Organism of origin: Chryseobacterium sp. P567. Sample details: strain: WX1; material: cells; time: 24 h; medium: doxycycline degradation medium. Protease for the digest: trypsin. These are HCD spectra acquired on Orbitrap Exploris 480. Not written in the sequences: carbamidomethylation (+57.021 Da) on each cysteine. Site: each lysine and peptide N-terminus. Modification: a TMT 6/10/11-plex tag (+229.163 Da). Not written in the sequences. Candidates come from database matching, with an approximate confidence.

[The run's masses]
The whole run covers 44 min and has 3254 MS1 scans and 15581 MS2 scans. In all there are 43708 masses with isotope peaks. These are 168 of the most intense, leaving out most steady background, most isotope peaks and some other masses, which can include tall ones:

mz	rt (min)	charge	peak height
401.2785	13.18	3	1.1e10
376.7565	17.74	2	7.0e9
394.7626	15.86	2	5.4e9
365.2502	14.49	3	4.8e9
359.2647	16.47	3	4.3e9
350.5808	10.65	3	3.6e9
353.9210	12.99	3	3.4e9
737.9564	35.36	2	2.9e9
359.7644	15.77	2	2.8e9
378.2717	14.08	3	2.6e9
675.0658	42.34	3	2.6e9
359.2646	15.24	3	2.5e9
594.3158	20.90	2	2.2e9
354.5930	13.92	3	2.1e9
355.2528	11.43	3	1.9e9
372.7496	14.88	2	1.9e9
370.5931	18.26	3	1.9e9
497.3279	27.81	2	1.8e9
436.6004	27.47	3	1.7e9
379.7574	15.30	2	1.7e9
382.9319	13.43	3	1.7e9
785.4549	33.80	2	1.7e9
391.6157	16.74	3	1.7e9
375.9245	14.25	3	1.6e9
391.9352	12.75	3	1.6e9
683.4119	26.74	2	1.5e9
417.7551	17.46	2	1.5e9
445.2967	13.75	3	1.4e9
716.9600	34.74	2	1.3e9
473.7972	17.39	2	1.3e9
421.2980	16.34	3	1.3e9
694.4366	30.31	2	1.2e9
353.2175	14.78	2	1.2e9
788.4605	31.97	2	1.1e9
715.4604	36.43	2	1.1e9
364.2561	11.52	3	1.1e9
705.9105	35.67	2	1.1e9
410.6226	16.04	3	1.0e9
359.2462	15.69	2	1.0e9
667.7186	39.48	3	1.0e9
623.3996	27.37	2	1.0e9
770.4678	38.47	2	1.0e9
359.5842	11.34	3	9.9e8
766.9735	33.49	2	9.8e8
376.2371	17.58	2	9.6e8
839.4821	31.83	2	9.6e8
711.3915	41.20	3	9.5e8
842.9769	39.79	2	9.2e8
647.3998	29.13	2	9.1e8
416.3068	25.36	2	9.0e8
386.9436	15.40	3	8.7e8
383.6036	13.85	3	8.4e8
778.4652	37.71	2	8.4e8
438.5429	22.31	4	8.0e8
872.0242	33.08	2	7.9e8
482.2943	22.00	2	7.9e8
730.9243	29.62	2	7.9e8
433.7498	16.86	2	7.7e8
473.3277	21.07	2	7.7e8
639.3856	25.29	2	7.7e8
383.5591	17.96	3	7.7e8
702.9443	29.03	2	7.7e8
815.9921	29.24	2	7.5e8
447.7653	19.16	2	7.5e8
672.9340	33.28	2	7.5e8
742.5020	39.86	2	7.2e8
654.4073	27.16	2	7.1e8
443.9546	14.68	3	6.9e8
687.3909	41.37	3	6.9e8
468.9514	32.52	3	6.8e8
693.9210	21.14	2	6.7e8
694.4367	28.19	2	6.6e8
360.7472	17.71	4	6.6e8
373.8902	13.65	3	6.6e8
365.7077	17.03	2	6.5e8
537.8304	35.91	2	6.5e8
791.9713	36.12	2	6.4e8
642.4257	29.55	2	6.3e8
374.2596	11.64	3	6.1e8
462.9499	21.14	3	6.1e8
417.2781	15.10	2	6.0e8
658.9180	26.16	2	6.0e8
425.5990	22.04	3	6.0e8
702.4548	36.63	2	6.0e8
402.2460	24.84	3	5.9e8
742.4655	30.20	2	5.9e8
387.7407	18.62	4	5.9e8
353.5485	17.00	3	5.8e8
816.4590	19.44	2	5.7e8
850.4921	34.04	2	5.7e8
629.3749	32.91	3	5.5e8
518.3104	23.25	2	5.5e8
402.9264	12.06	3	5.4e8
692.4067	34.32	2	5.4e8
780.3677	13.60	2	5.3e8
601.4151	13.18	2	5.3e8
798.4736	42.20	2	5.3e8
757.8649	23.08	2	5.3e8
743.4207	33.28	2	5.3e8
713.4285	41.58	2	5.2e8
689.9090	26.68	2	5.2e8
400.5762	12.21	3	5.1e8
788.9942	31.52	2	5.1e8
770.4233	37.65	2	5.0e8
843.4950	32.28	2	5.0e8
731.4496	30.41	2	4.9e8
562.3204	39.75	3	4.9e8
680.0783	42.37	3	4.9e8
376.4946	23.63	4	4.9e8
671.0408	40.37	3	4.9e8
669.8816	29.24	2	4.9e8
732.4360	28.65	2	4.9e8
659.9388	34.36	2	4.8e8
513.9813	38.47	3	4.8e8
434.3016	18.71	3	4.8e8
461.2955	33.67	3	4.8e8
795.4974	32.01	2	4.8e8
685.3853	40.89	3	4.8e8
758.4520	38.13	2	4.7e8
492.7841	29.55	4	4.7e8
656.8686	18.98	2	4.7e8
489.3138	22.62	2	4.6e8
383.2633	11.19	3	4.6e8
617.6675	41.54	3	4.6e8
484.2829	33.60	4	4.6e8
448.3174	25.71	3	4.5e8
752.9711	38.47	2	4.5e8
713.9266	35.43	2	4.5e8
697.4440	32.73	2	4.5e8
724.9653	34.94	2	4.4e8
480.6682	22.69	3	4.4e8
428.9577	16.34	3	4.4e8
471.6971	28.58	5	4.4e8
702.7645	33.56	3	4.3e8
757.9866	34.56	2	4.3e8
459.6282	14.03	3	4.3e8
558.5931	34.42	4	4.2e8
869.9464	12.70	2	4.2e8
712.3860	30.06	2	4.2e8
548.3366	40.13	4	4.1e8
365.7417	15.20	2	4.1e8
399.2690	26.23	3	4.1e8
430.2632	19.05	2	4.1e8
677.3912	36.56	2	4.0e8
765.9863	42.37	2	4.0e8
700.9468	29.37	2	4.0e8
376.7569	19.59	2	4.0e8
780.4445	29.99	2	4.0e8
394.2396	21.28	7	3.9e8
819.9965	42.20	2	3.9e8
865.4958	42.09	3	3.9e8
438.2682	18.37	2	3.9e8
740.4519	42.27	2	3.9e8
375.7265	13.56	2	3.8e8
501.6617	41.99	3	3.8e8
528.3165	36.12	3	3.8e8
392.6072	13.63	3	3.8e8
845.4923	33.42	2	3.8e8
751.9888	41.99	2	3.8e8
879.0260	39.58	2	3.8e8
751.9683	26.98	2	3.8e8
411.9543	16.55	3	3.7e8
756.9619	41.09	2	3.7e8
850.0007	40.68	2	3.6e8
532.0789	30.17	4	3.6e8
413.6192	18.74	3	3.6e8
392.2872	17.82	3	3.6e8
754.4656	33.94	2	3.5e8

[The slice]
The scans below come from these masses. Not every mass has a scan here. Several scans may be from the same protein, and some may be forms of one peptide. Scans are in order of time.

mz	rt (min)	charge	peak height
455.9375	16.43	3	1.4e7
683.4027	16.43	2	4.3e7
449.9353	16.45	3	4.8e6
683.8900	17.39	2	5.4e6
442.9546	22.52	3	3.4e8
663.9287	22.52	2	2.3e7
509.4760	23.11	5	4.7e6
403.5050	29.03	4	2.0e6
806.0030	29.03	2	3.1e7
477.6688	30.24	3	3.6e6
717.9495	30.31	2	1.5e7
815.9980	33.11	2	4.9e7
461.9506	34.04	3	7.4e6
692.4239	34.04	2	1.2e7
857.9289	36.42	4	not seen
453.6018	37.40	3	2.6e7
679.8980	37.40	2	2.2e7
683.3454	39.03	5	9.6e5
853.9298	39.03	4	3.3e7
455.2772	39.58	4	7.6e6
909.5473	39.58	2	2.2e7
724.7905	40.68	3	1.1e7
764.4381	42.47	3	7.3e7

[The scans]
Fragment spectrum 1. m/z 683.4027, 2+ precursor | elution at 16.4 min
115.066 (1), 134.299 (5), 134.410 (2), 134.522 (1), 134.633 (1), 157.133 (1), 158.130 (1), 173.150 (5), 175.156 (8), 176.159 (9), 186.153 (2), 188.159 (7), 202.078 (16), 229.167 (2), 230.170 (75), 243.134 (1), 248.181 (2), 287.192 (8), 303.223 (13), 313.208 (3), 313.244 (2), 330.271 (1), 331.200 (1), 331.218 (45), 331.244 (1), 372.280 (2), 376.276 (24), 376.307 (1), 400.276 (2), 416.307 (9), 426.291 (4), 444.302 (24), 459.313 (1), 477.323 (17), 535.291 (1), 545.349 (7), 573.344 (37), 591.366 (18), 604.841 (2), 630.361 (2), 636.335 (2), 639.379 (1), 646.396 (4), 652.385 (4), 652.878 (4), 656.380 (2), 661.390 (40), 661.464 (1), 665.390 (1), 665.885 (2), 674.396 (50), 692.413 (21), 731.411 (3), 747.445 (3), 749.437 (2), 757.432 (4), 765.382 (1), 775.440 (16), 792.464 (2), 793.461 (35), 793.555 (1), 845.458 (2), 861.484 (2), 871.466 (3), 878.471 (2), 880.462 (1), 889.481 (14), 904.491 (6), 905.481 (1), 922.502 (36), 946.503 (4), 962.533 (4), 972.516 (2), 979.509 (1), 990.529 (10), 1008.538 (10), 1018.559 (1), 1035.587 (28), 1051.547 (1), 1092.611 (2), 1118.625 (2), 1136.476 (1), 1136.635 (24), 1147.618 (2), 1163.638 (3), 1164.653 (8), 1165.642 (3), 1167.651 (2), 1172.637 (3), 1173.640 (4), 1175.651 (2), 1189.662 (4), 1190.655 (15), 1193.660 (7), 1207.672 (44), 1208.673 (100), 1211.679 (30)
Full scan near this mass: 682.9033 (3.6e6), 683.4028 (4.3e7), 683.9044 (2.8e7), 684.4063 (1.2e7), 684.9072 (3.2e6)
Candidates:
* TIETTNTK	99%
From: ATP-binding cassette domain-containing protein (EU348_13405, A0A411DP97, Chryseobacterium indologenes)
Marked peaks: 230.17 [whole tag]; 243.13 [internal IE]; 303.22 [a1]; 331.22 [b1]; 376.28 [y1]; 416.31 [a2]; 426.29 [b2-18]; 444.30 [b2]; 459.31 [y2-18]; 477.32 [y2]; 545.35 [a3]; 573.34 [b3]; 591.37 [y3]; 646.40 [a4]; 656.38 [b4-18]; 674.40 [b4]; 692.41 [y4]; 747.45 [a5]; 757.43 [b5-18]; 775.44 [b5]; 793.46 [y5]; 861.48 [a6]; 871.47 [b6-18]; 889.48 [b6]; 904.49 [y6-18]; 905.48 [y6-17]; 922.50 [y6]; 962.53 [a7]; 972.52 [b7-18]; 990.53 [b7]; 1018.56 [y7-17]; 1035.59 [y7]

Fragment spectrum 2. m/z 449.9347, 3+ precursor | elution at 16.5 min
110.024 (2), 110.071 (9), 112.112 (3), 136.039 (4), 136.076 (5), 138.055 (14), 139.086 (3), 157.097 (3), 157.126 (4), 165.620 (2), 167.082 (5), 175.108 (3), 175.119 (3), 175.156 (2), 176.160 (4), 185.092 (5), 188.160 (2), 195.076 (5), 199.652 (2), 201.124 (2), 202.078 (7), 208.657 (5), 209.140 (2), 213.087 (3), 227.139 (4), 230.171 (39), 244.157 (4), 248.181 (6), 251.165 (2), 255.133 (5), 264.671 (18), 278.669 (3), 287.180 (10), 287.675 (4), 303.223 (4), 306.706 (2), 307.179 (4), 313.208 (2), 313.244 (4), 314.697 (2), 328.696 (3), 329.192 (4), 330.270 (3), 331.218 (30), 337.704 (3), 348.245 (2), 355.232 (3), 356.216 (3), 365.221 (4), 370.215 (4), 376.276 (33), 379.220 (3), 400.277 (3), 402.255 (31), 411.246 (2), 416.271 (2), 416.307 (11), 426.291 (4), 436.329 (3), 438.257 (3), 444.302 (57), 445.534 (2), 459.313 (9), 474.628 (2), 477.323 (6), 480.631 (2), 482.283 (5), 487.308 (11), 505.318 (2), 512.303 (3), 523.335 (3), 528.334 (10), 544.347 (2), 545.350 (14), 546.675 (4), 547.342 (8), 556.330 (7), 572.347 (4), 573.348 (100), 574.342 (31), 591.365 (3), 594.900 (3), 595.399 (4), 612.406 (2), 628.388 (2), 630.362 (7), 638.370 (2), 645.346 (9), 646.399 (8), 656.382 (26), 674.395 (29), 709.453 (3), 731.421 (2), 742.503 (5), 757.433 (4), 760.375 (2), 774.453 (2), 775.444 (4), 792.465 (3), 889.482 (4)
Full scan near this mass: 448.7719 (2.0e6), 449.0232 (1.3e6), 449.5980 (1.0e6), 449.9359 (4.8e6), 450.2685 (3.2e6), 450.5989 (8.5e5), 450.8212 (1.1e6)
Compared with scan 1, this peptide measures about 18.01 Da lighter. Shared peaks include that scan's b1, b2, b3, y1, y2 and y3. Shifted by that mass: scan 1's b4 to 656.38, b5 to 757.43, y5 to 775.44.
Candidates:
* TIET(-18.01)TNTK	90%
From: ATP-binding cassette domain-containing protein (EU348_13405, A0A411DP97, Chryseobacterium indologenes)
Marked peaks: 157.10 [internal T(-18.01)T-28]; 167.08 [internal T(-18.01)T-18]; 185.09 [internal T(-18.01)T]; 195.08 [internal ET(-18.01)-18]; 213.09 [internal ET(-18.01)]; 230.17 [whole tag]; 287.18 [y3-18(2+)]; 287.68 [y3-17(2+)]; 303.22 [a1]; 331.22 [b1]; 337.70 [y4-18(2+)]; 376.28 [y1]; 379.22 [y5-18(2+)]; 416.31 [a2]; 426.29 [b2-18]; 444.30 [b2]; 459.31 [y2-18]; 477.32 [y2]; 545.35 [a3]; 573.35 [b3]; 574.34 [y3-17]; 591.37 [y3]; 628.39 [a4]; 638.37 [b4-18]; 656.38 [b4]; 674.40 [precursor(2+)]; 757.43 [b5]; 775.44 [y5]

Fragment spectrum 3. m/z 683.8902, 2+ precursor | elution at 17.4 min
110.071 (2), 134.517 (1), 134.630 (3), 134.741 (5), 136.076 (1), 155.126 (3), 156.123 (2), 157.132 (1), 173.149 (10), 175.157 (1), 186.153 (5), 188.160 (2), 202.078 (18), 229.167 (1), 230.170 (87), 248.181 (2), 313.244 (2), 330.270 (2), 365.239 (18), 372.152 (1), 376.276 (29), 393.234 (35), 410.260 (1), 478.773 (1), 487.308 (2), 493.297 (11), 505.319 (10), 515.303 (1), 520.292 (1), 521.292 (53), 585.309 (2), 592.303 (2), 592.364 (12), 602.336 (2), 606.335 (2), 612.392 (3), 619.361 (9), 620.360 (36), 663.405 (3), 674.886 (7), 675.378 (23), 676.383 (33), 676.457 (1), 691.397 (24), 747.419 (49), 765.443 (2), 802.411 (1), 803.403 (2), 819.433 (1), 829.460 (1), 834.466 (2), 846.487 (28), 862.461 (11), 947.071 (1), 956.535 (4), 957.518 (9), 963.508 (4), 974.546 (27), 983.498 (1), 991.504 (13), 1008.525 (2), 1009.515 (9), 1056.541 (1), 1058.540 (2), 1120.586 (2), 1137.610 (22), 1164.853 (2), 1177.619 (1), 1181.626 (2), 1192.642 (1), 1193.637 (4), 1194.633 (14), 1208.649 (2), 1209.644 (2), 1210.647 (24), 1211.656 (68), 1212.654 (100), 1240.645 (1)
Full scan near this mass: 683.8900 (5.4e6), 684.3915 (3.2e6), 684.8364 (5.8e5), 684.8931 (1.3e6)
Candidates:
* YQVAGNEK	99%
From: Transporter (EU348_12580, A0A411DNV3, Chryseobacterium indologenes)
Marked peaks: 136.08 [Y immonium]; 230.17 [whole tag]; 365.24 [a1]; 372.15 [internal AGNE]; 376.28 [y1]; 393.23 [b1]; 478.77 [y7-18(2+)]; 487.31 [y2-18]; 493.30 [a2]; 505.32 [y2]; 521.29 [b2]; 592.36 [a3]; 602.34 [y3-17]; 619.36 [y3]; 620.36 [b3]; 663.41 [a4]; 674.89 [precursor-18(2+)]; 675.38 [precursor-17(2+)]; 676.38 [y4]; 691.40 [b4]; 747.42 [y5]; 829.46 [y6-17]; 834.47 [a6]; 846.49 [y6]; 862.46 [b6]; 956.54 [y7-18]; 957.52 [y7-17]; 963.51 [a7]; 974.55 [y7]; 991.50 [b7]

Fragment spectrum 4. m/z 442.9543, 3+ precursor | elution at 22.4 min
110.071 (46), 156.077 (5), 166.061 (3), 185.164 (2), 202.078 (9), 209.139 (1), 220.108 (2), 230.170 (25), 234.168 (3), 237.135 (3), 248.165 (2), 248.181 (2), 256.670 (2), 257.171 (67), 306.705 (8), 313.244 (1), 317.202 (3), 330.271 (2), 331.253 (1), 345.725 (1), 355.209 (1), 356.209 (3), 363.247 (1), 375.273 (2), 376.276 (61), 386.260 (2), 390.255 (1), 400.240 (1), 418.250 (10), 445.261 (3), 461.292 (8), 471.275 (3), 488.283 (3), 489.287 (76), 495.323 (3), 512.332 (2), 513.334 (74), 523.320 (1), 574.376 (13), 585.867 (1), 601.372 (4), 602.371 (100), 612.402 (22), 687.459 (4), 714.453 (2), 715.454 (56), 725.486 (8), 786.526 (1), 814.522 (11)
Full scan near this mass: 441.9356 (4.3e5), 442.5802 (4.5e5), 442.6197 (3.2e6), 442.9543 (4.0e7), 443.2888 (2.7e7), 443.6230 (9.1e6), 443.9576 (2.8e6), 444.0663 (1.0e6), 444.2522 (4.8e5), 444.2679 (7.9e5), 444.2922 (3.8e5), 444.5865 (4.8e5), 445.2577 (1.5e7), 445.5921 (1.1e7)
Candidates:
* STAILVHK	99%
From: Aminopeptidase (EU348_10080, A0A411DMC9, Chryseobacterium indologenes)
Marked peaks: 110.07 [H immonium]; 209.14 [internal VH-28]; 230.17 [whole tag]; 237.14 [internal VH]; 257.17 [y2(2+)]; 306.71 [y3(2+)]; 317.20 [b1]; 363.25 [y4(2+)]; 376.28 [y1]; 390.26 [a2]; 400.24 [b2-18]; 418.25 [b2]; 461.29 [a3]; 471.28 [b3-18]; 489.29 [b3]; 495.32 [y2-18]; 513.33 [y2]; 574.38 [a4]; 602.37 [b4]; 612.40 [y3]; 687.46 [a5]; 715.45 [b5]; 725.49 [y4]; 786.53 [a6]; 814.52 [b6]

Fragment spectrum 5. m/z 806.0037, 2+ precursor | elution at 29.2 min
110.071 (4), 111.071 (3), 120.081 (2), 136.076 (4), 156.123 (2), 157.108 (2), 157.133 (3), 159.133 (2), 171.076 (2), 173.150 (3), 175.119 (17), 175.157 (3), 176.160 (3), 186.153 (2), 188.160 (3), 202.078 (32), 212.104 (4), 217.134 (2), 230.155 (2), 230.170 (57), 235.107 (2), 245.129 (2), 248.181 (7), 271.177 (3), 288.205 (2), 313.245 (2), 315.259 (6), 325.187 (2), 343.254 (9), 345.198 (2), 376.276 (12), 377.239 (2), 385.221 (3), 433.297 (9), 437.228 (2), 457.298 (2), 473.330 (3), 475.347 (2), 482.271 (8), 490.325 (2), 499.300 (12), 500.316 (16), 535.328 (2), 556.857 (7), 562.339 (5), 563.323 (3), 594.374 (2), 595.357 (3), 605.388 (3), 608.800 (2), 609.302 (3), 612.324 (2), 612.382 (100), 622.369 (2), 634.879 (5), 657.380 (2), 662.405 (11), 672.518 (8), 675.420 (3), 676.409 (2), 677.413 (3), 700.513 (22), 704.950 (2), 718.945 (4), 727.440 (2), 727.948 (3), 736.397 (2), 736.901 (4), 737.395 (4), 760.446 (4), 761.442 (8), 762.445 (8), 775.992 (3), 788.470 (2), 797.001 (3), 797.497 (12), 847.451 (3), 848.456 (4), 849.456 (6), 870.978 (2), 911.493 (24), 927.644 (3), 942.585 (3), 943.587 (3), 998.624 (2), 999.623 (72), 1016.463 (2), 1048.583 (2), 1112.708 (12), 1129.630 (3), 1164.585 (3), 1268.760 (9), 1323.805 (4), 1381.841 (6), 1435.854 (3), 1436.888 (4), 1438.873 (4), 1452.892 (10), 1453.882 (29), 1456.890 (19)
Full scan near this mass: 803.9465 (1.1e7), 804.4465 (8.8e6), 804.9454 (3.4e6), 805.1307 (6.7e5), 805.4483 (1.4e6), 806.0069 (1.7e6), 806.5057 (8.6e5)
Candidates:
* LKPSDIPNLR	98%
From: Cell division ATP-binding protein FtsE (EU348_01805, A0A411DHX2, Chryseobacterium indologenes)
Marked peaks: 157.11 [y1-18]; 175.12 [y1]; 212.10 [internal PN]; 230.17 [whole tag]; 271.18 [y2-17]; 288.21 [y2]; 315.26 [a1]; 325.19 [internal IPN]; 343.25 [b1]; 385.22 [y3-17]; 482.27 [y4-17]; 499.30 [y4]; 500.32 [b5(2+)]; 556.86 [b6(2+)]; 595.36 [y5-17]; 605.39 [b7(2+)]; 612.38 [y5]; 634.88 [y9(2+)]; 657.38 [internal KPSD]; 662.41 [b8(2+)]; 672.52 [a2]; 700.51 [b2]; 718.95 [b9(2+)]; 797.00 [precursor-18(2+)]; 797.50 [precursor-17(2+)]; 911.49 [y8]; 999.62 [b5]; 1112.71 [b6]; 1268.76 [y9]; 1323.81 [b8]; 1436.89 [b9]

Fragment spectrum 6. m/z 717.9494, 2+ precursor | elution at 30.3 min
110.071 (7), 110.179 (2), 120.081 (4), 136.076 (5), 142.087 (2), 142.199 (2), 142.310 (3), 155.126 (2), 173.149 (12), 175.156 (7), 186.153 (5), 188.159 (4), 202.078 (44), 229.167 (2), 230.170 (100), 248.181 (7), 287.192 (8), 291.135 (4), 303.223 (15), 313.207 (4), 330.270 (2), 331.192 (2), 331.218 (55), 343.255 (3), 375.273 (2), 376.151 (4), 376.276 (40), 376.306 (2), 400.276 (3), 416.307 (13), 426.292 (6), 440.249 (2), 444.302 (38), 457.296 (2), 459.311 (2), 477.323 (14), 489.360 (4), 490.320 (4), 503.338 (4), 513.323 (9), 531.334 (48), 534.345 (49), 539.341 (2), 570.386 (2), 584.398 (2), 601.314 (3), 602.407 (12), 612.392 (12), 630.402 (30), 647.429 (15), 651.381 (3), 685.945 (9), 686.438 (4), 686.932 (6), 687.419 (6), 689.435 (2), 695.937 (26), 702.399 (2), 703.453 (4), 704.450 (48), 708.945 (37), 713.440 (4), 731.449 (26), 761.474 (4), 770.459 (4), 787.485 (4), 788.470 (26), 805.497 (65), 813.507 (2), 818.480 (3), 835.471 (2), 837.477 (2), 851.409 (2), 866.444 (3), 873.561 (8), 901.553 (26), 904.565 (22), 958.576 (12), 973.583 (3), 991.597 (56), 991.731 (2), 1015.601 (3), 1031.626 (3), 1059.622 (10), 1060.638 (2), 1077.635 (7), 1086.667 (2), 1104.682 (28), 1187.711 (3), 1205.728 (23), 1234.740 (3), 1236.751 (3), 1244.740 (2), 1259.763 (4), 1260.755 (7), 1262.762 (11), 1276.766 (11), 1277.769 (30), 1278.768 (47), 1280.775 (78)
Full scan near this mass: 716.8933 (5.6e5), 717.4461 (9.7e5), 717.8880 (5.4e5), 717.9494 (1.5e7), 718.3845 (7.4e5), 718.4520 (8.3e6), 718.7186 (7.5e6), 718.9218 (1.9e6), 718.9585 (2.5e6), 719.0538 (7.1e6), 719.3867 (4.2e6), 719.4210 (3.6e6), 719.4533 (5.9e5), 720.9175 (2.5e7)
Candidates:
* TISVTGLGTK	99%
From: SIMPL domain-containing protein (EU348_19810, A0A411DSE7, Chryseobacterium indologenes)
Marked peaks: 230.17 [whole tag]; 303.22 [a1]; 331.22 [b1]; 376.28 [y1]; 416.31 [a2]; 426.29 [b2-18]; 444.30 [b2]; 459.31 [y2-18]; 477.32 [y2]; 503.34 [a3]; 513.32 [b3-18]; 531.33 [b3]; 534.35 [y3]; 602.41 [a4]; 612.39 [b4-18]; 630.40 [b4]; 647.43 [y4]; 686.44 [y5-18]; 687.42 [y5-17]; 703.45 [a5]; 704.45 [y5]; 708.95 [precursor-18(2+)]; 713.44 [b5-18]; 731.45 [b5]; 770.46 [b6-18]; 787.49 [y6-18]; 788.47 [b6]; 805.50 [y6]; 873.56 [a7]; 901.55 [b7]; 904.57 [y7]; 958.58 [b8]; 973.58 [y8-18]; 991.60 [y8]; 1031.63 [a9]; 1059.62 [b9]; 1086.67 [y9-18]; 1104.68 [y9]

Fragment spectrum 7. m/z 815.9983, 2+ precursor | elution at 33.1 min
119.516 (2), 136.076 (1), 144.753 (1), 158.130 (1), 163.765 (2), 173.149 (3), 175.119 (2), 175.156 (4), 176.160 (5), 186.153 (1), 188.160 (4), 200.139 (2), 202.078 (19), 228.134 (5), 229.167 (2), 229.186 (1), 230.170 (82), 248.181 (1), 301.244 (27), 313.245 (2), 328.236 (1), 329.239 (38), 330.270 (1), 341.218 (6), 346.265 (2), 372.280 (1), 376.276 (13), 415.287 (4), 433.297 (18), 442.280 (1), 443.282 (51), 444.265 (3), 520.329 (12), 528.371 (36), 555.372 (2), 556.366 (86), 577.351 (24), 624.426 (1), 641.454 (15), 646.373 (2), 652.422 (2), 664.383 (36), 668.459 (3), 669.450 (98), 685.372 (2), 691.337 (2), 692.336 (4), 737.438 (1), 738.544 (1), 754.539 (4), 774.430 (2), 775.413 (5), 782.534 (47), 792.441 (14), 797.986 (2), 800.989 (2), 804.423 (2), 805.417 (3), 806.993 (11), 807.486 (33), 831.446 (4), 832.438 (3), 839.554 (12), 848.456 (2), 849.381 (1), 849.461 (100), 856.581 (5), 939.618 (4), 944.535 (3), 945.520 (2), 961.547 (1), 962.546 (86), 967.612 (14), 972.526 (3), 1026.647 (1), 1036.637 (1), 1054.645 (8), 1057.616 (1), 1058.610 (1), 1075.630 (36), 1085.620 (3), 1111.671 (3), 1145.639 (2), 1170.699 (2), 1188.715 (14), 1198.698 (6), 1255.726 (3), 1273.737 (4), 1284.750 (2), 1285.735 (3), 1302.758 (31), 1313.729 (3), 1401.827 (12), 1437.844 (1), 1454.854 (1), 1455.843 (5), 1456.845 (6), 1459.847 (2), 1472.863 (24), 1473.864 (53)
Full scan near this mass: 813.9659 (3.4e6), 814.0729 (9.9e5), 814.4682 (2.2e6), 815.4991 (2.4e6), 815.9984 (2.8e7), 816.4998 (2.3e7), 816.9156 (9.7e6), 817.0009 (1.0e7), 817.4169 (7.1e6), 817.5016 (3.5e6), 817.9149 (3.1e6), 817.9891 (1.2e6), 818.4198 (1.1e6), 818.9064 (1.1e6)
Candidates:
* VNLIIGQSGSGK	99%
From: ATP-binding cassette domain-containing protein (EU348_13405, A0A411DP97, Chryseobacterium indologenes)
Marked peaks: 200.14 [internal NL-28]; 228.13 [internal NL]; 230.17 [whole tag]; 301.24 [a1]; 329.24 [b1]; 341.22 [internal NLI]; 376.28 [y1]; 415.29 [a2]; 433.30 [y2]; 443.28 [b2]; 520.33 [y3]; 528.37 [a3]; 556.37 [b3]; 577.35 [y4]; 641.45 [a4]; 646.37 [y5-18]; 652.42 [b4-17]; 664.38 [y5]; 669.45 [b4]; 754.54 [a5]; 774.43 [y6-18]; 775.41 [y6-17]; 782.53 [b5]; 792.44 [y6]; 806.99 [precursor-18(2+)]; 807.49 [precursor-17(2+)]; 831.45 [y7-18]; 832.44 [y7-17]; 839.55 [b6]; 849.46 [y7]; 939.62 [a7]; 944.54 [y8-18]; 945.52 [y8-17]; 962.55 [y8]; 967.61 [b7]; 1026.65 [a8]; 1036.64 [b8-18]; 1054.65 [b8]; 1057.62 [y9-18]; 1058.61 [y9-17]; 1075.63 [y9]; 1111.67 [b9]; 1170.70 [y10-18]; 1188.72 [y10]; 1198.70 [b10]; 1255.73 [b11]; 1284.75 [y11-18]; 1285.74 [y11-17]; 1302.76 [y11]

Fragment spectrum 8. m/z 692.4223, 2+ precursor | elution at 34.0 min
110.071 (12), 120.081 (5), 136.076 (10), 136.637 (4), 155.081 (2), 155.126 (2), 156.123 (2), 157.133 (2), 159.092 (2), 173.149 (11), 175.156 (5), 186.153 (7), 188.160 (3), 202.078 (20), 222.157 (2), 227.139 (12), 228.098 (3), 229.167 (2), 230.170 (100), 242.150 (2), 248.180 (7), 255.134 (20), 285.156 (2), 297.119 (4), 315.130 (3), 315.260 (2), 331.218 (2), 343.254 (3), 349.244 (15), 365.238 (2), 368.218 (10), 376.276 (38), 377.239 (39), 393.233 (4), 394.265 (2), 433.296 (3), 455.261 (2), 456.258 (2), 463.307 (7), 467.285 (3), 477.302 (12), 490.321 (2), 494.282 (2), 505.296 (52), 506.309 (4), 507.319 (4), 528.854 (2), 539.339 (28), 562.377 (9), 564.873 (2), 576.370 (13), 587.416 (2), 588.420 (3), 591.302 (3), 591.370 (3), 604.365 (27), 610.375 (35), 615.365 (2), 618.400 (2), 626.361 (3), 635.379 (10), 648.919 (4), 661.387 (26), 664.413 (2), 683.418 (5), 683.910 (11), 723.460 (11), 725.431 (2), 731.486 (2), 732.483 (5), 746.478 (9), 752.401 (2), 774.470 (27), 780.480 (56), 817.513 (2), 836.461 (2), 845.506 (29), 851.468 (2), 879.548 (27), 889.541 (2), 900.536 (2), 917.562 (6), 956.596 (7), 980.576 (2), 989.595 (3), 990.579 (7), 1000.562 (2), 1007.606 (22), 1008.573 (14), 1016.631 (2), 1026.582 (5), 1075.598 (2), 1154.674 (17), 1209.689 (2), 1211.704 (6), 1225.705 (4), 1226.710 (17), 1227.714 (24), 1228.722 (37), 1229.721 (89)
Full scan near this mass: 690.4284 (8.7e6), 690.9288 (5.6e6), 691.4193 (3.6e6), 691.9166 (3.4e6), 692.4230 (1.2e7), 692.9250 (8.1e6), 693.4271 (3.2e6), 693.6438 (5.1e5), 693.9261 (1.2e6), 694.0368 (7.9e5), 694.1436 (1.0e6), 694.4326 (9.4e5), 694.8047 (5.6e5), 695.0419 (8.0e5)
Candidates:
* FQVGLAYK	99%
From: Opacity protein (AOB46_12215, A0A0N0IVZ2, Chryseobacterium indologenes)
Marked peaks: 120.08 [F immonium]; 136.08 [Y immonium]; 230.17 [whole tag]; 242.15 [internal GLA]; 285.16 [internal QVG]; 349.24 [a1]; 376.28 [y1]; 377.24 [b1]; 477.30 [a2]; 505.30 [b2]; 539.34 [y2]; 576.37 [a3]; 604.37 [b3]; 610.38 [y3]; 661.39 [b4]; 683.42 [precursor-18(2+)]; 683.91 [precursor-17(2+)]; 723.46 [y4]; 746.48 [a5]; 774.47 [b5]; 780.48 [y5]; 817.51 [a6]; 845.51 [b6]; 879.55 [y6]; 980.58 [a7]; 1007.61 [y7]; 1008.57 [b7]

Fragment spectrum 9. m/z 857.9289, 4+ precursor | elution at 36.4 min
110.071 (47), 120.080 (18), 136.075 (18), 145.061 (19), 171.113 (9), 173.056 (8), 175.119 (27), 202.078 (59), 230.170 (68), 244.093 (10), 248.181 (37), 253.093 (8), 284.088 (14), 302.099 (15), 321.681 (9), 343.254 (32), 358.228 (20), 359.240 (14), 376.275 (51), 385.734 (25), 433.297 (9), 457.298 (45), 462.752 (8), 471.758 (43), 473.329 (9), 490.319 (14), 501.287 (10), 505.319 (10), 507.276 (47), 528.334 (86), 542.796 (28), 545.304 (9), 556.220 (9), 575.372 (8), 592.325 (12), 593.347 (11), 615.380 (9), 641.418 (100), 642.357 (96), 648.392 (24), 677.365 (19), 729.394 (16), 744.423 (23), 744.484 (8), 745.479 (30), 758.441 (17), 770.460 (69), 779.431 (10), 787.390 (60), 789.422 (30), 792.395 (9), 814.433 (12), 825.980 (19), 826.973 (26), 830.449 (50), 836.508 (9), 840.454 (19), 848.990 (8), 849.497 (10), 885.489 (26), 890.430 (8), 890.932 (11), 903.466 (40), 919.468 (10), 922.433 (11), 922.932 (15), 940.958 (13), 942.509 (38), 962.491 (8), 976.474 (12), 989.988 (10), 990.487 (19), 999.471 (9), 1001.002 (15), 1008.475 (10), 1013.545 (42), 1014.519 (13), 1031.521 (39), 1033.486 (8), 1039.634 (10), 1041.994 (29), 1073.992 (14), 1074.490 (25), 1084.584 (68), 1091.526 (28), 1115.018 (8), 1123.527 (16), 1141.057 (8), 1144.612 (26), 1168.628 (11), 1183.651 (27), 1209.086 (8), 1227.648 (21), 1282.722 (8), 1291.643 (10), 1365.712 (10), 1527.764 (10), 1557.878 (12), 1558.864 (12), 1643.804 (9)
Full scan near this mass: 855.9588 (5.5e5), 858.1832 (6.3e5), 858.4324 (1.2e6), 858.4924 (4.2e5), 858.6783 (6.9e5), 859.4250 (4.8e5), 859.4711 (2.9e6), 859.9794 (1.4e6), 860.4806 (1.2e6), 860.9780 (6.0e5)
Candidates:
* QVALEN(+0.98)GAAVVMATHDYHM(+15.99)IQNFPGEAIR	99%
From: Cell division ATP-binding protein FtsE (EU348_01805, A0A411DHX2, Chryseobacterium indologenes)
Marked peaks: 110.07 [H immonium]; 120.08 [F immonium]; 136.08 [Y immonium]; 145.06 [internal N(+0.98)G-28]; 171.11 [internal VA]; 173.06 [internal N(+0.98)G]; 175.12 [y1]; 230.17 [whole tag]; 244.09 [internal N(+0.98)GA]; 253.09 [internal HD]; 284.09 [internal EN(+0.98)G-18]; 302.10 [internal EN(+0.98)G]; 321.68 [y6(2+)]; 358.23 [b1]; 359.24 [y3]; 457.30 [b2]; 528.33 [b3]; 545.30 [y5]; 641.42 [b4]; 642.36 [y6]; 770.46 [b5]; 787.39 [y13-18(2+)]; 789.42 [y7]; 885.49 [b6]; 890.43 [y15-64(2+)]; 890.93 [y15-64(2+)+i]; 903.47 [y8]; 919.47 [b16(2+)]; 922.43 [y15(2+)]; 922.93 [y15(2+)+i]; 942.51 [b7]; 976.47 [y17-64(2+)]; 999.47 [y17-18(2+)]; 1001.00 [b17(2+)]; 1008.48 [y17(2+)]; 1013.55 [b8]; 1031.52 [y9]; 1041.99 [y18-64(2+)]; 1073.99 [y18(2+)]; 1074.49 [y18(2+)+i]; 1084.58 [b9]; 1091.53 [y19-64(2+)]; 1115.02 [y19-17(2+)]; 1123.53 [y19(2+)]; 1144.61 [y10]; 1183.65 [b10]; 1227.65 [y11-64]; 1282.72 [b11]; 1291.64 [y11]; 1527.76 [y13-64]

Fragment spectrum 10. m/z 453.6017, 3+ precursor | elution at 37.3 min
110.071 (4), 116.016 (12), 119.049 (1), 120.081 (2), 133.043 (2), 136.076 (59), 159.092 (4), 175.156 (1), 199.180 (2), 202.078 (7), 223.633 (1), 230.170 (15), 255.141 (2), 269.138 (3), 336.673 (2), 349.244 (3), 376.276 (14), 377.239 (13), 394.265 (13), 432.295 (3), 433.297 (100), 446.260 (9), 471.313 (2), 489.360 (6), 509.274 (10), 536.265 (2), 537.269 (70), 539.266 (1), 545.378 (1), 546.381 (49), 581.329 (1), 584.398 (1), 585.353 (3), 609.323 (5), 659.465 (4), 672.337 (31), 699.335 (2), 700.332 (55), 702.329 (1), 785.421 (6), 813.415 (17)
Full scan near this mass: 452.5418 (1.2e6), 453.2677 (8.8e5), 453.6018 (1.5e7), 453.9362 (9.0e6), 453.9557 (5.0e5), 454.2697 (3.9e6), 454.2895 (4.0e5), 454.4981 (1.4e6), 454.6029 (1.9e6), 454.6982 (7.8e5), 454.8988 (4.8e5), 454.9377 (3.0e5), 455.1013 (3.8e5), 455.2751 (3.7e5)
Candidates:
* FCYLIGK	99%
From: Cell division ATP-binding protein FtsE (EU348_01805, A0A411DHX2, Chryseobacterium indologenes)
Marked peaks: 120.08 [F immonium]; 133.04 [C(cam) immonium]; 136.08 [Y immonium]; 230.17 [whole tag]; 349.24 [a1]; 376.28 [y1]; 377.24 [b1]; 433.30 [y2]; 509.27 [a2]; 537.27 [b2]; 546.38 [y3]; 659.47 [y4]; 672.34 [a3]; 700.33 [b3]; 785.42 [a4]; 813.42 [b4]

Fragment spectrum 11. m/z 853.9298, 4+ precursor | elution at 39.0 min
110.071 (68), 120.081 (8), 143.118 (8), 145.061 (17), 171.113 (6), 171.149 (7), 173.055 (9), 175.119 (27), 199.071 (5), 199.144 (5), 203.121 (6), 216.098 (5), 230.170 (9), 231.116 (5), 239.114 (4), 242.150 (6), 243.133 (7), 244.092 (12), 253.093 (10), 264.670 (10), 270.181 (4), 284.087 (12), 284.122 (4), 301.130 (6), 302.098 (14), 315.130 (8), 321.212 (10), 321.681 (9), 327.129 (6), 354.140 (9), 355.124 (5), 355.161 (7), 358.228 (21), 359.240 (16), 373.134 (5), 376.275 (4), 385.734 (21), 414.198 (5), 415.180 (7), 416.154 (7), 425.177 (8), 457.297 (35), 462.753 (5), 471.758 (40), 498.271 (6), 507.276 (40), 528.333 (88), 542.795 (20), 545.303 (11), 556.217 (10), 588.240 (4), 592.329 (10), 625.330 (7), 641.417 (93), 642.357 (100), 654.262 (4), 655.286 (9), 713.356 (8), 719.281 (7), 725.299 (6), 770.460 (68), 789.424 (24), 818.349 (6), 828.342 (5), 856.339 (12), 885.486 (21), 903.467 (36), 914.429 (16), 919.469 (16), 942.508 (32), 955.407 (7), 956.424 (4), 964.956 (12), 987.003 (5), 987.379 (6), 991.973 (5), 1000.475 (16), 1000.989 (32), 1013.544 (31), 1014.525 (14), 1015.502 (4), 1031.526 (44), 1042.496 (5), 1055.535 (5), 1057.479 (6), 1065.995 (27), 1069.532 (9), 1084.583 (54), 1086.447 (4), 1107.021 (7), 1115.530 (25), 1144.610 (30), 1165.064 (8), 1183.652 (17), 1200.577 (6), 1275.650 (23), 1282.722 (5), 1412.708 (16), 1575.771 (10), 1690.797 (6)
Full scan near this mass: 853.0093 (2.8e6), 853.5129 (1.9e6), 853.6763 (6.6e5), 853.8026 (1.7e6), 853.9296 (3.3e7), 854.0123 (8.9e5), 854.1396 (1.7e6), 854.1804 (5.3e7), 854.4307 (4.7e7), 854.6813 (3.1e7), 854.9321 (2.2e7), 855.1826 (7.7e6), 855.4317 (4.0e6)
Against scan 9, the neutral mass is about 16.00 Da lighter. Shared peaks include scan 9's y3, y5, y6, y6(2+), y7, y8, y9 and y10. Moved by the same mass, divided by the ion's charge: scan 9's y11 to 1275.65, y15(2+) to 914.43, y17(2+) to 1000.48, y18(2+) to 1066.00, y19(2+) to 1115.53.
Candidates:
* QVALEN(+0.98)GAAVVMATHDYHMIQNFPGEAIR	99%
From: Cell division ATP-binding protein FtsE (EU348_01805, A0A411DHX2, Chryseobacterium indologenes)
Marked peaks: 110.07 [H immonium]; 120.08 [F immonium]; 143.12 [internal VA-28]; 145.06 [internal N(+0.98)G-28]; 171.11 [internal VA]; 171.15 [internal VV-28]; 173.06 [internal N(+0.98)G]; 175.12 [y1]; 199.14 [internal VV]; 203.12 [internal VM-28]; 230.17 [whole tag]; 231.12 [internal VM]; 239.11 [internal TH]; 242.15 [internal IQ]; 243.13 [internal LE]; 244.09 [internal N(+0.98)GA]; 253.09 [internal HD]; 270.18 [internal AVV]; 284.09 [internal EN(+0.98)G-18]; 284.12 [internal PGE]; 301.13 [internal YH]; 302.10 [internal EN(+0.98)G]; 315.13 [internal N(+0.98)GAA]; 321.68 [y6(2+)]; 354.14 [internal THD]; 355.16 [internal PGEA]; 358.23 [b1]; 359.24 [y3]; 373.13 [internal EN(+0.98)GA]; 415.18 [internal LEN(+0.98)G]; 416.15 [internal HDY]; 425.18 [internal ATHD]; 457.30 [b2]; 528.33 [b3]; 545.30 [y5]; 625.33 [y6-17]; 641.42 [b4]; 642.36 [y6]; 713.36 [b18(3+)]; 770.46 [b5]; 789.42 [y7]; 885.49 [b6]; 903.47 [y8]; 914.43 [y15(2+)]; 919.47 [b16(2+)]; 942.51 [b7]; 964.96 [y16(2+)]; 1000.48 [y17(2+)]; 1013.54 [b8]; 1031.53 [y9]; 1042.50 [b27(3+)]; 1057.48 [y18-17(2+)]; 1066.00 [y18(2+)]; 1069.53 [b18(2+)]; 1084.58 [b9]; 1107.02 [y19-17(2+)]; 1115.53 [y19(2+)]; 1144.61 [y10]; 1165.06 [y20(2+)]; 1183.65 [b10]; 1200.58 [y21(2+)]; 1275.65 [y11]; 1282.72 [b11]; 1412.71 [y12]; 1575.77 [y13]; 1690.80 [y14]

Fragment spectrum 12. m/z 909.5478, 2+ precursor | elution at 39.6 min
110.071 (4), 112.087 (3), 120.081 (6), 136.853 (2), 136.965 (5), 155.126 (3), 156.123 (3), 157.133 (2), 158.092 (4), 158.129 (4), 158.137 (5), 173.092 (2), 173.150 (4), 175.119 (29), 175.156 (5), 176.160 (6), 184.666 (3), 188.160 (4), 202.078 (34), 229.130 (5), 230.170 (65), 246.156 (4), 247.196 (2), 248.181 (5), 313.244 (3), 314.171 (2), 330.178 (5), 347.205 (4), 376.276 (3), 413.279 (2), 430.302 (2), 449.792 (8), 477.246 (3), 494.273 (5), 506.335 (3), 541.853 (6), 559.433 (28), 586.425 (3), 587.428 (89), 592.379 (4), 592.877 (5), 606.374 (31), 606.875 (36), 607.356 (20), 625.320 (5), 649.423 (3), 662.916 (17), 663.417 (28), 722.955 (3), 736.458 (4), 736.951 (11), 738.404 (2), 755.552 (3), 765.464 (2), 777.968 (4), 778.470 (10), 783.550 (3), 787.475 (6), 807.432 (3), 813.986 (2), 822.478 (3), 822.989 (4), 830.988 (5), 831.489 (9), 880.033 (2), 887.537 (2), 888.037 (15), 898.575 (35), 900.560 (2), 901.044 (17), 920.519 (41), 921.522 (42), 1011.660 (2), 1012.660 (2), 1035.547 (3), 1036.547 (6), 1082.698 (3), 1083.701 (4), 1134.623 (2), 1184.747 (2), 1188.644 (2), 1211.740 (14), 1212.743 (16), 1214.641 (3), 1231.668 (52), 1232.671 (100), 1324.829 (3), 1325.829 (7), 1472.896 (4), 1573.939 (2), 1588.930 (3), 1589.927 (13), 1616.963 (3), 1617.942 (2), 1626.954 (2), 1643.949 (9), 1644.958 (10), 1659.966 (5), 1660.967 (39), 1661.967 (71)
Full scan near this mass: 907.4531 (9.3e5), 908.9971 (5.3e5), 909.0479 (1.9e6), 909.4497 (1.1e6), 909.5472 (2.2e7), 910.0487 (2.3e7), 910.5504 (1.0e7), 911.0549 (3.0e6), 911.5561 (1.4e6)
Candidates:
* KPVDLAEIFTAR	99%
From: Aminopeptidase (EU348_10080, A0A411DMC9, Chryseobacterium indologenes)
Marked peaks: 112.09 [R-17 immonium]; 120.08 [F immonium]; 158.09 [y1-17]; 173.09 [internal TA]; 175.12 [y1]; 229.13 [y2-17]; 230.17 [whole tag]; 246.16 [y2]; 314.17 [internal LAE]; 330.18 [y3-17]; 347.21 [y3]; 477.25 [y4-17]; 494.27 [y4]; 541.85 [b6(2+)]; 559.43 [a1]; 587.43 [b1]; 606.37 [b7(2+)]; 606.88 [b7(2+)+i]; 607.36 [y5]; 625.32 [internal PVDLAE]; 662.92 [b8(2+)]; 755.55 [a3]; 777.97 [b10-18(2+)]; 783.55 [b3]; 807.43 [y7]; 813.99 [b11-17(2+)]; 898.58 [b4]; 920.52 [y8]; 921.52 [y8+i]; 1011.66 [b5]; 1012.66 [b5+i]; 1035.55 [y9]; 1082.70 [b6]; 1083.70 [b6+i]; 1134.62 [y10]; 1211.74 [b7]; 1212.74 [b7+i]; 1214.64 [y11-17]; 1231.67 [y11]; 1324.83 [b8]; 1626.95 [b11-17]

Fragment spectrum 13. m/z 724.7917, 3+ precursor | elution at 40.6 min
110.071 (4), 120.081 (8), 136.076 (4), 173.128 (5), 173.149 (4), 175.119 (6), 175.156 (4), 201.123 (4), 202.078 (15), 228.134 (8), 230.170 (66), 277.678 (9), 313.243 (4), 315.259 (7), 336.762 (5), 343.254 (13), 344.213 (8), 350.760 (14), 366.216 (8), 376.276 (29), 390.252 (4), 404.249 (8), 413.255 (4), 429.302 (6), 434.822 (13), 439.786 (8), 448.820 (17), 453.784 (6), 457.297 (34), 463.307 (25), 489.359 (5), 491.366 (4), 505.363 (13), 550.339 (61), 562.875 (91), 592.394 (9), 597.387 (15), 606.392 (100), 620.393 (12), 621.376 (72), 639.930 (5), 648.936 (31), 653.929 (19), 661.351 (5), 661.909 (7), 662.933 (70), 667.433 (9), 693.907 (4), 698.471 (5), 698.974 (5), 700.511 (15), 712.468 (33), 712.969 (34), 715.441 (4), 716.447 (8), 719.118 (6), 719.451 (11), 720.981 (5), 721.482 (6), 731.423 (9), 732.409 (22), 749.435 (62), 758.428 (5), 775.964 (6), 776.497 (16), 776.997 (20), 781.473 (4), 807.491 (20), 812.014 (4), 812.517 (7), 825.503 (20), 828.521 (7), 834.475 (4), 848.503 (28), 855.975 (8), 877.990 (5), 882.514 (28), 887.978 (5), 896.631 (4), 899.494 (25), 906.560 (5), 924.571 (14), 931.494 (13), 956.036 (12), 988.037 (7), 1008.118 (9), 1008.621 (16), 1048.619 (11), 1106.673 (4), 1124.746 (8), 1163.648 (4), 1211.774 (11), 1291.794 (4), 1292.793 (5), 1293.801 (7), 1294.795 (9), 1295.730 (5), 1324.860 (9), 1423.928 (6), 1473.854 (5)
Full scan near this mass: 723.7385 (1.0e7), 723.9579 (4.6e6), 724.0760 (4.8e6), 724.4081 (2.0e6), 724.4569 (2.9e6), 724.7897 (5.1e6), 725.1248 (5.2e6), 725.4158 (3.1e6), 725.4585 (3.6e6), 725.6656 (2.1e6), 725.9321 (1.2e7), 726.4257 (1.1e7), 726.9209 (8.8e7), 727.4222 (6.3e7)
Candidates:
* LKPVLDSLVQASSK	99%
From: Aminopeptidase (EU348_10080, A0A411DMC9, Chryseobacterium indologenes)
Marked peaks: 173.13 [internal SL-28]; 201.12 [internal SL]; 228.13 [internal VQ]; 230.17 [whole tag]; 315.26 [a1]; 343.25 [b1]; 350.76 [b2(2+)]; 366.22 [y5-18(2+)]; 376.28 [y1]; 448.82 [b4(2+)]; 463.31 [y2]; 505.36 [b5(2+)]; 550.34 [y3]; 562.88 [b6(2+)]; 597.39 [b7-18(2+)]; 606.39 [b7(2+)]; 621.38 [y4]; 653.93 [b8-18(2+)]; 662.93 [b8(2+)]; 700.51 [b2]; 712.47 [b9(2+)]; 712.97 [b9(2+)+i]; 719.12 [precursor-17(3+)]; 719.45 [precursor-17(3+)+i]; 731.42 [y5-18]; 732.41 [y5-17]; 749.44 [y5]; 776.50 [b10(2+)]; 777.00 [b10(2+)+i]; 812.01 [b11(2+)]; 812.52 [b11(2+)+i]; 848.50 [y6]; 896.63 [b4]; 906.56 [y13-18(2+)]; 1048.62 [y8]; 1124.75 [b6]; 1163.65 [y9]; 1211.77 [b7]; 1324.86 [b8]; 1423.93 [b9]

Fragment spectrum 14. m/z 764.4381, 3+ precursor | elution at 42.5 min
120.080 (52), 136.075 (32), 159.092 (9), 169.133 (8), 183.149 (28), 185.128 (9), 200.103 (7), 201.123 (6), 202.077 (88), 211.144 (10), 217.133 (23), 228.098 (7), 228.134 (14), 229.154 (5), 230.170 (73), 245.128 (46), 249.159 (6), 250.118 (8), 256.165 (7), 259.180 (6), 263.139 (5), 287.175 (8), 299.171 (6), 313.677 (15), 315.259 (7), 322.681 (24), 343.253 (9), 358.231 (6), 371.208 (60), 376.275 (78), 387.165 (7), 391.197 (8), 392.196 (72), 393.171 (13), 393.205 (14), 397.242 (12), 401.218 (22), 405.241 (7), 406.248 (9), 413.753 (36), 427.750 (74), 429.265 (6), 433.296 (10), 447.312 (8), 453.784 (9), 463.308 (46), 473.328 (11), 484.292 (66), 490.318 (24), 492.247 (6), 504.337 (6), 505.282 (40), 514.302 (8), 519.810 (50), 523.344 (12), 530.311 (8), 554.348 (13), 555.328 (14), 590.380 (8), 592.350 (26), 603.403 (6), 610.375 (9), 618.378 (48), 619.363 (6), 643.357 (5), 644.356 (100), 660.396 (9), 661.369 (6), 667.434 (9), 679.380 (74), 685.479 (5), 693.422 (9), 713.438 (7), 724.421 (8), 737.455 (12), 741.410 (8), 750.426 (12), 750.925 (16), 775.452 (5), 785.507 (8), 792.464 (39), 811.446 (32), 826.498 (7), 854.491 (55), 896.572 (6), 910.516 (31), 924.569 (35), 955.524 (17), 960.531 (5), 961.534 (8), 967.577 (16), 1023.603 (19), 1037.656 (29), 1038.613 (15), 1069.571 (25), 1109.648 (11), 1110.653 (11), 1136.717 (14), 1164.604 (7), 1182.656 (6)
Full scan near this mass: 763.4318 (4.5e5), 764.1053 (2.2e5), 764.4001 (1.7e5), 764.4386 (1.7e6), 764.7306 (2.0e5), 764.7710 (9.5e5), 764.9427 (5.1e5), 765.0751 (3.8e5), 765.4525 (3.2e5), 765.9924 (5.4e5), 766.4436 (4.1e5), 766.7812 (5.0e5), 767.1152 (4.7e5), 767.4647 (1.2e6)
Candidates:
* AQTNPIIAALNYLSESK	99%
From: Gliding motility-associated C-terminal domain-containing protein (EU348_17510, A0A411DR69, Chryseobacterium indologenes)
Marked peaks: 136.08 [Y immonium]; 230.17 [whole tag]; 256.17 [internal IAA]; 299.17 [internal ALN]; 376.28 [y1]; 391.20 [internal LNY]; 429.27 [b2]; 463.31 [y2]; 530.31 [b3]; 592.35 [y3]; 644.36 [b4]; 661.37 [y4-18]; 679.38 [y4]; 741.41 [b5]; 792.46 [y5]; 826.50 [a6]; 854.49 [b6]; 955.52 [y6]; 967.58 [b7]; 1038.61 [b8]; 1069.57 [y7]; 1109.65 [b9]; 1110.65 [b9+i]; 1182.66 [y8]

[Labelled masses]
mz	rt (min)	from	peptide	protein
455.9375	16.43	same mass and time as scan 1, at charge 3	TIETTNTK	ATP-binding cassette domain-containing protein (A0A411DP97)
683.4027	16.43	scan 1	TIETTNTK	ATP-binding cassette domain-containing protein (A0A411DP97)
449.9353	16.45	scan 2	TIET(-18.01)TNTK	ATP-binding cassette domain-containing protein (A0A411DP97)
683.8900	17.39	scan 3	YQVAGNEK	Transporter (A0A411DNV3)
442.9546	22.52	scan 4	STAILVHK	Aminopeptidase (A0A411DMC9)
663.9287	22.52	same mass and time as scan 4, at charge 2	STAILVHK	Aminopeptidase (A0A411DMC9)
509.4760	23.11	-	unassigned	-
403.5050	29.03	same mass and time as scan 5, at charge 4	LKPSDIPNLR	Cell division ATP-binding protein FtsE (A0A411DHX2)
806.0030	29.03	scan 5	LKPSDIPNLR	Cell division ATP-binding protein FtsE (A0A411DHX2)
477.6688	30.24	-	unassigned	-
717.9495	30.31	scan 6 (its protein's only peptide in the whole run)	TISVTGLGTK	SIMPL domain-containing protein (A0A411DSE7) (rests on one peptide)
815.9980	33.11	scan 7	VNLIIGQSGSGK	ATP-binding cassette domain-containing protein (A0A411DP97)
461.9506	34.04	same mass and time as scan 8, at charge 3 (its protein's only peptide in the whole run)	FQVGLAYK	Opacity protein (A0A0N0IVZ2) (rests on one peptide)
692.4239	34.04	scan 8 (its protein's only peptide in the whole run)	FQVGLAYK	Opacity protein (A0A0N0IVZ2) (rests on one peptide)
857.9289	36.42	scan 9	QVALEN(+0.98)GAAVVMATHDYHM(+15.99)IQNFPGEAIR	Cell division ATP-binding protein FtsE (A0A411DHX2)
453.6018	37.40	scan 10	FCYLIGK	Cell division ATP-binding protein FtsE (A0A411DHX2)
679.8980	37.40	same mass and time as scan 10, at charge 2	FCYLIGK	Cell division ATP-binding protein FtsE (A0A411DHX2)
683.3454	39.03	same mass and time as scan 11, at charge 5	QVALEN(+0.98)GAAVVMATHDYHMIQNFPGEAIR	Cell division ATP-binding protein FtsE (A0A411DHX2)
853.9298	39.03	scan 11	QVALEN(+0.98)GAAVVMATHDYHMIQNFPGEAIR	Cell division ATP-binding protein FtsE (A0A411DHX2)
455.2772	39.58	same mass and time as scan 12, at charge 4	KPVDLAEIFTAR	Aminopeptidase (A0A411DMC9)
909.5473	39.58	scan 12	KPVDLAEIFTAR	Aminopeptidase (A0A411DMC9)
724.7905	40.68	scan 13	LKPVLDSLVQASSK	Aminopeptidase (A0A411DMC9)
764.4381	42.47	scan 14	AQTNPIIAALNYLSESK	Gliding motility-associated C-terminal domain-containing protein (A0A411DR69)

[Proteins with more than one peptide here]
- Scans 1, 2 and 7: 2 peptides of ATP-binding cassette domain-containing protein (EU348_13405, A0A411DP97, Chryseobacterium indologenes). These scans cover residues 29-40 and 256-263 of its 271 residues.
- Scans 4, 12 and 13: 3 peptides of Aminopeptidase (EU348_10080, A0A411DMC9, Chryseobacterium indologenes). These scans cover residues 80-91, 153-166 and 374-381 of its 400 residues.
- Scans 5, 9, 10 and 11: 3 peptides of Cell division ATP-binding protein FtsE (EU348_01805, A0A411DHX2, Chryseobacterium indologenes). These scans cover residues 39-45, 78-87 and 192-220 of its 236 residues.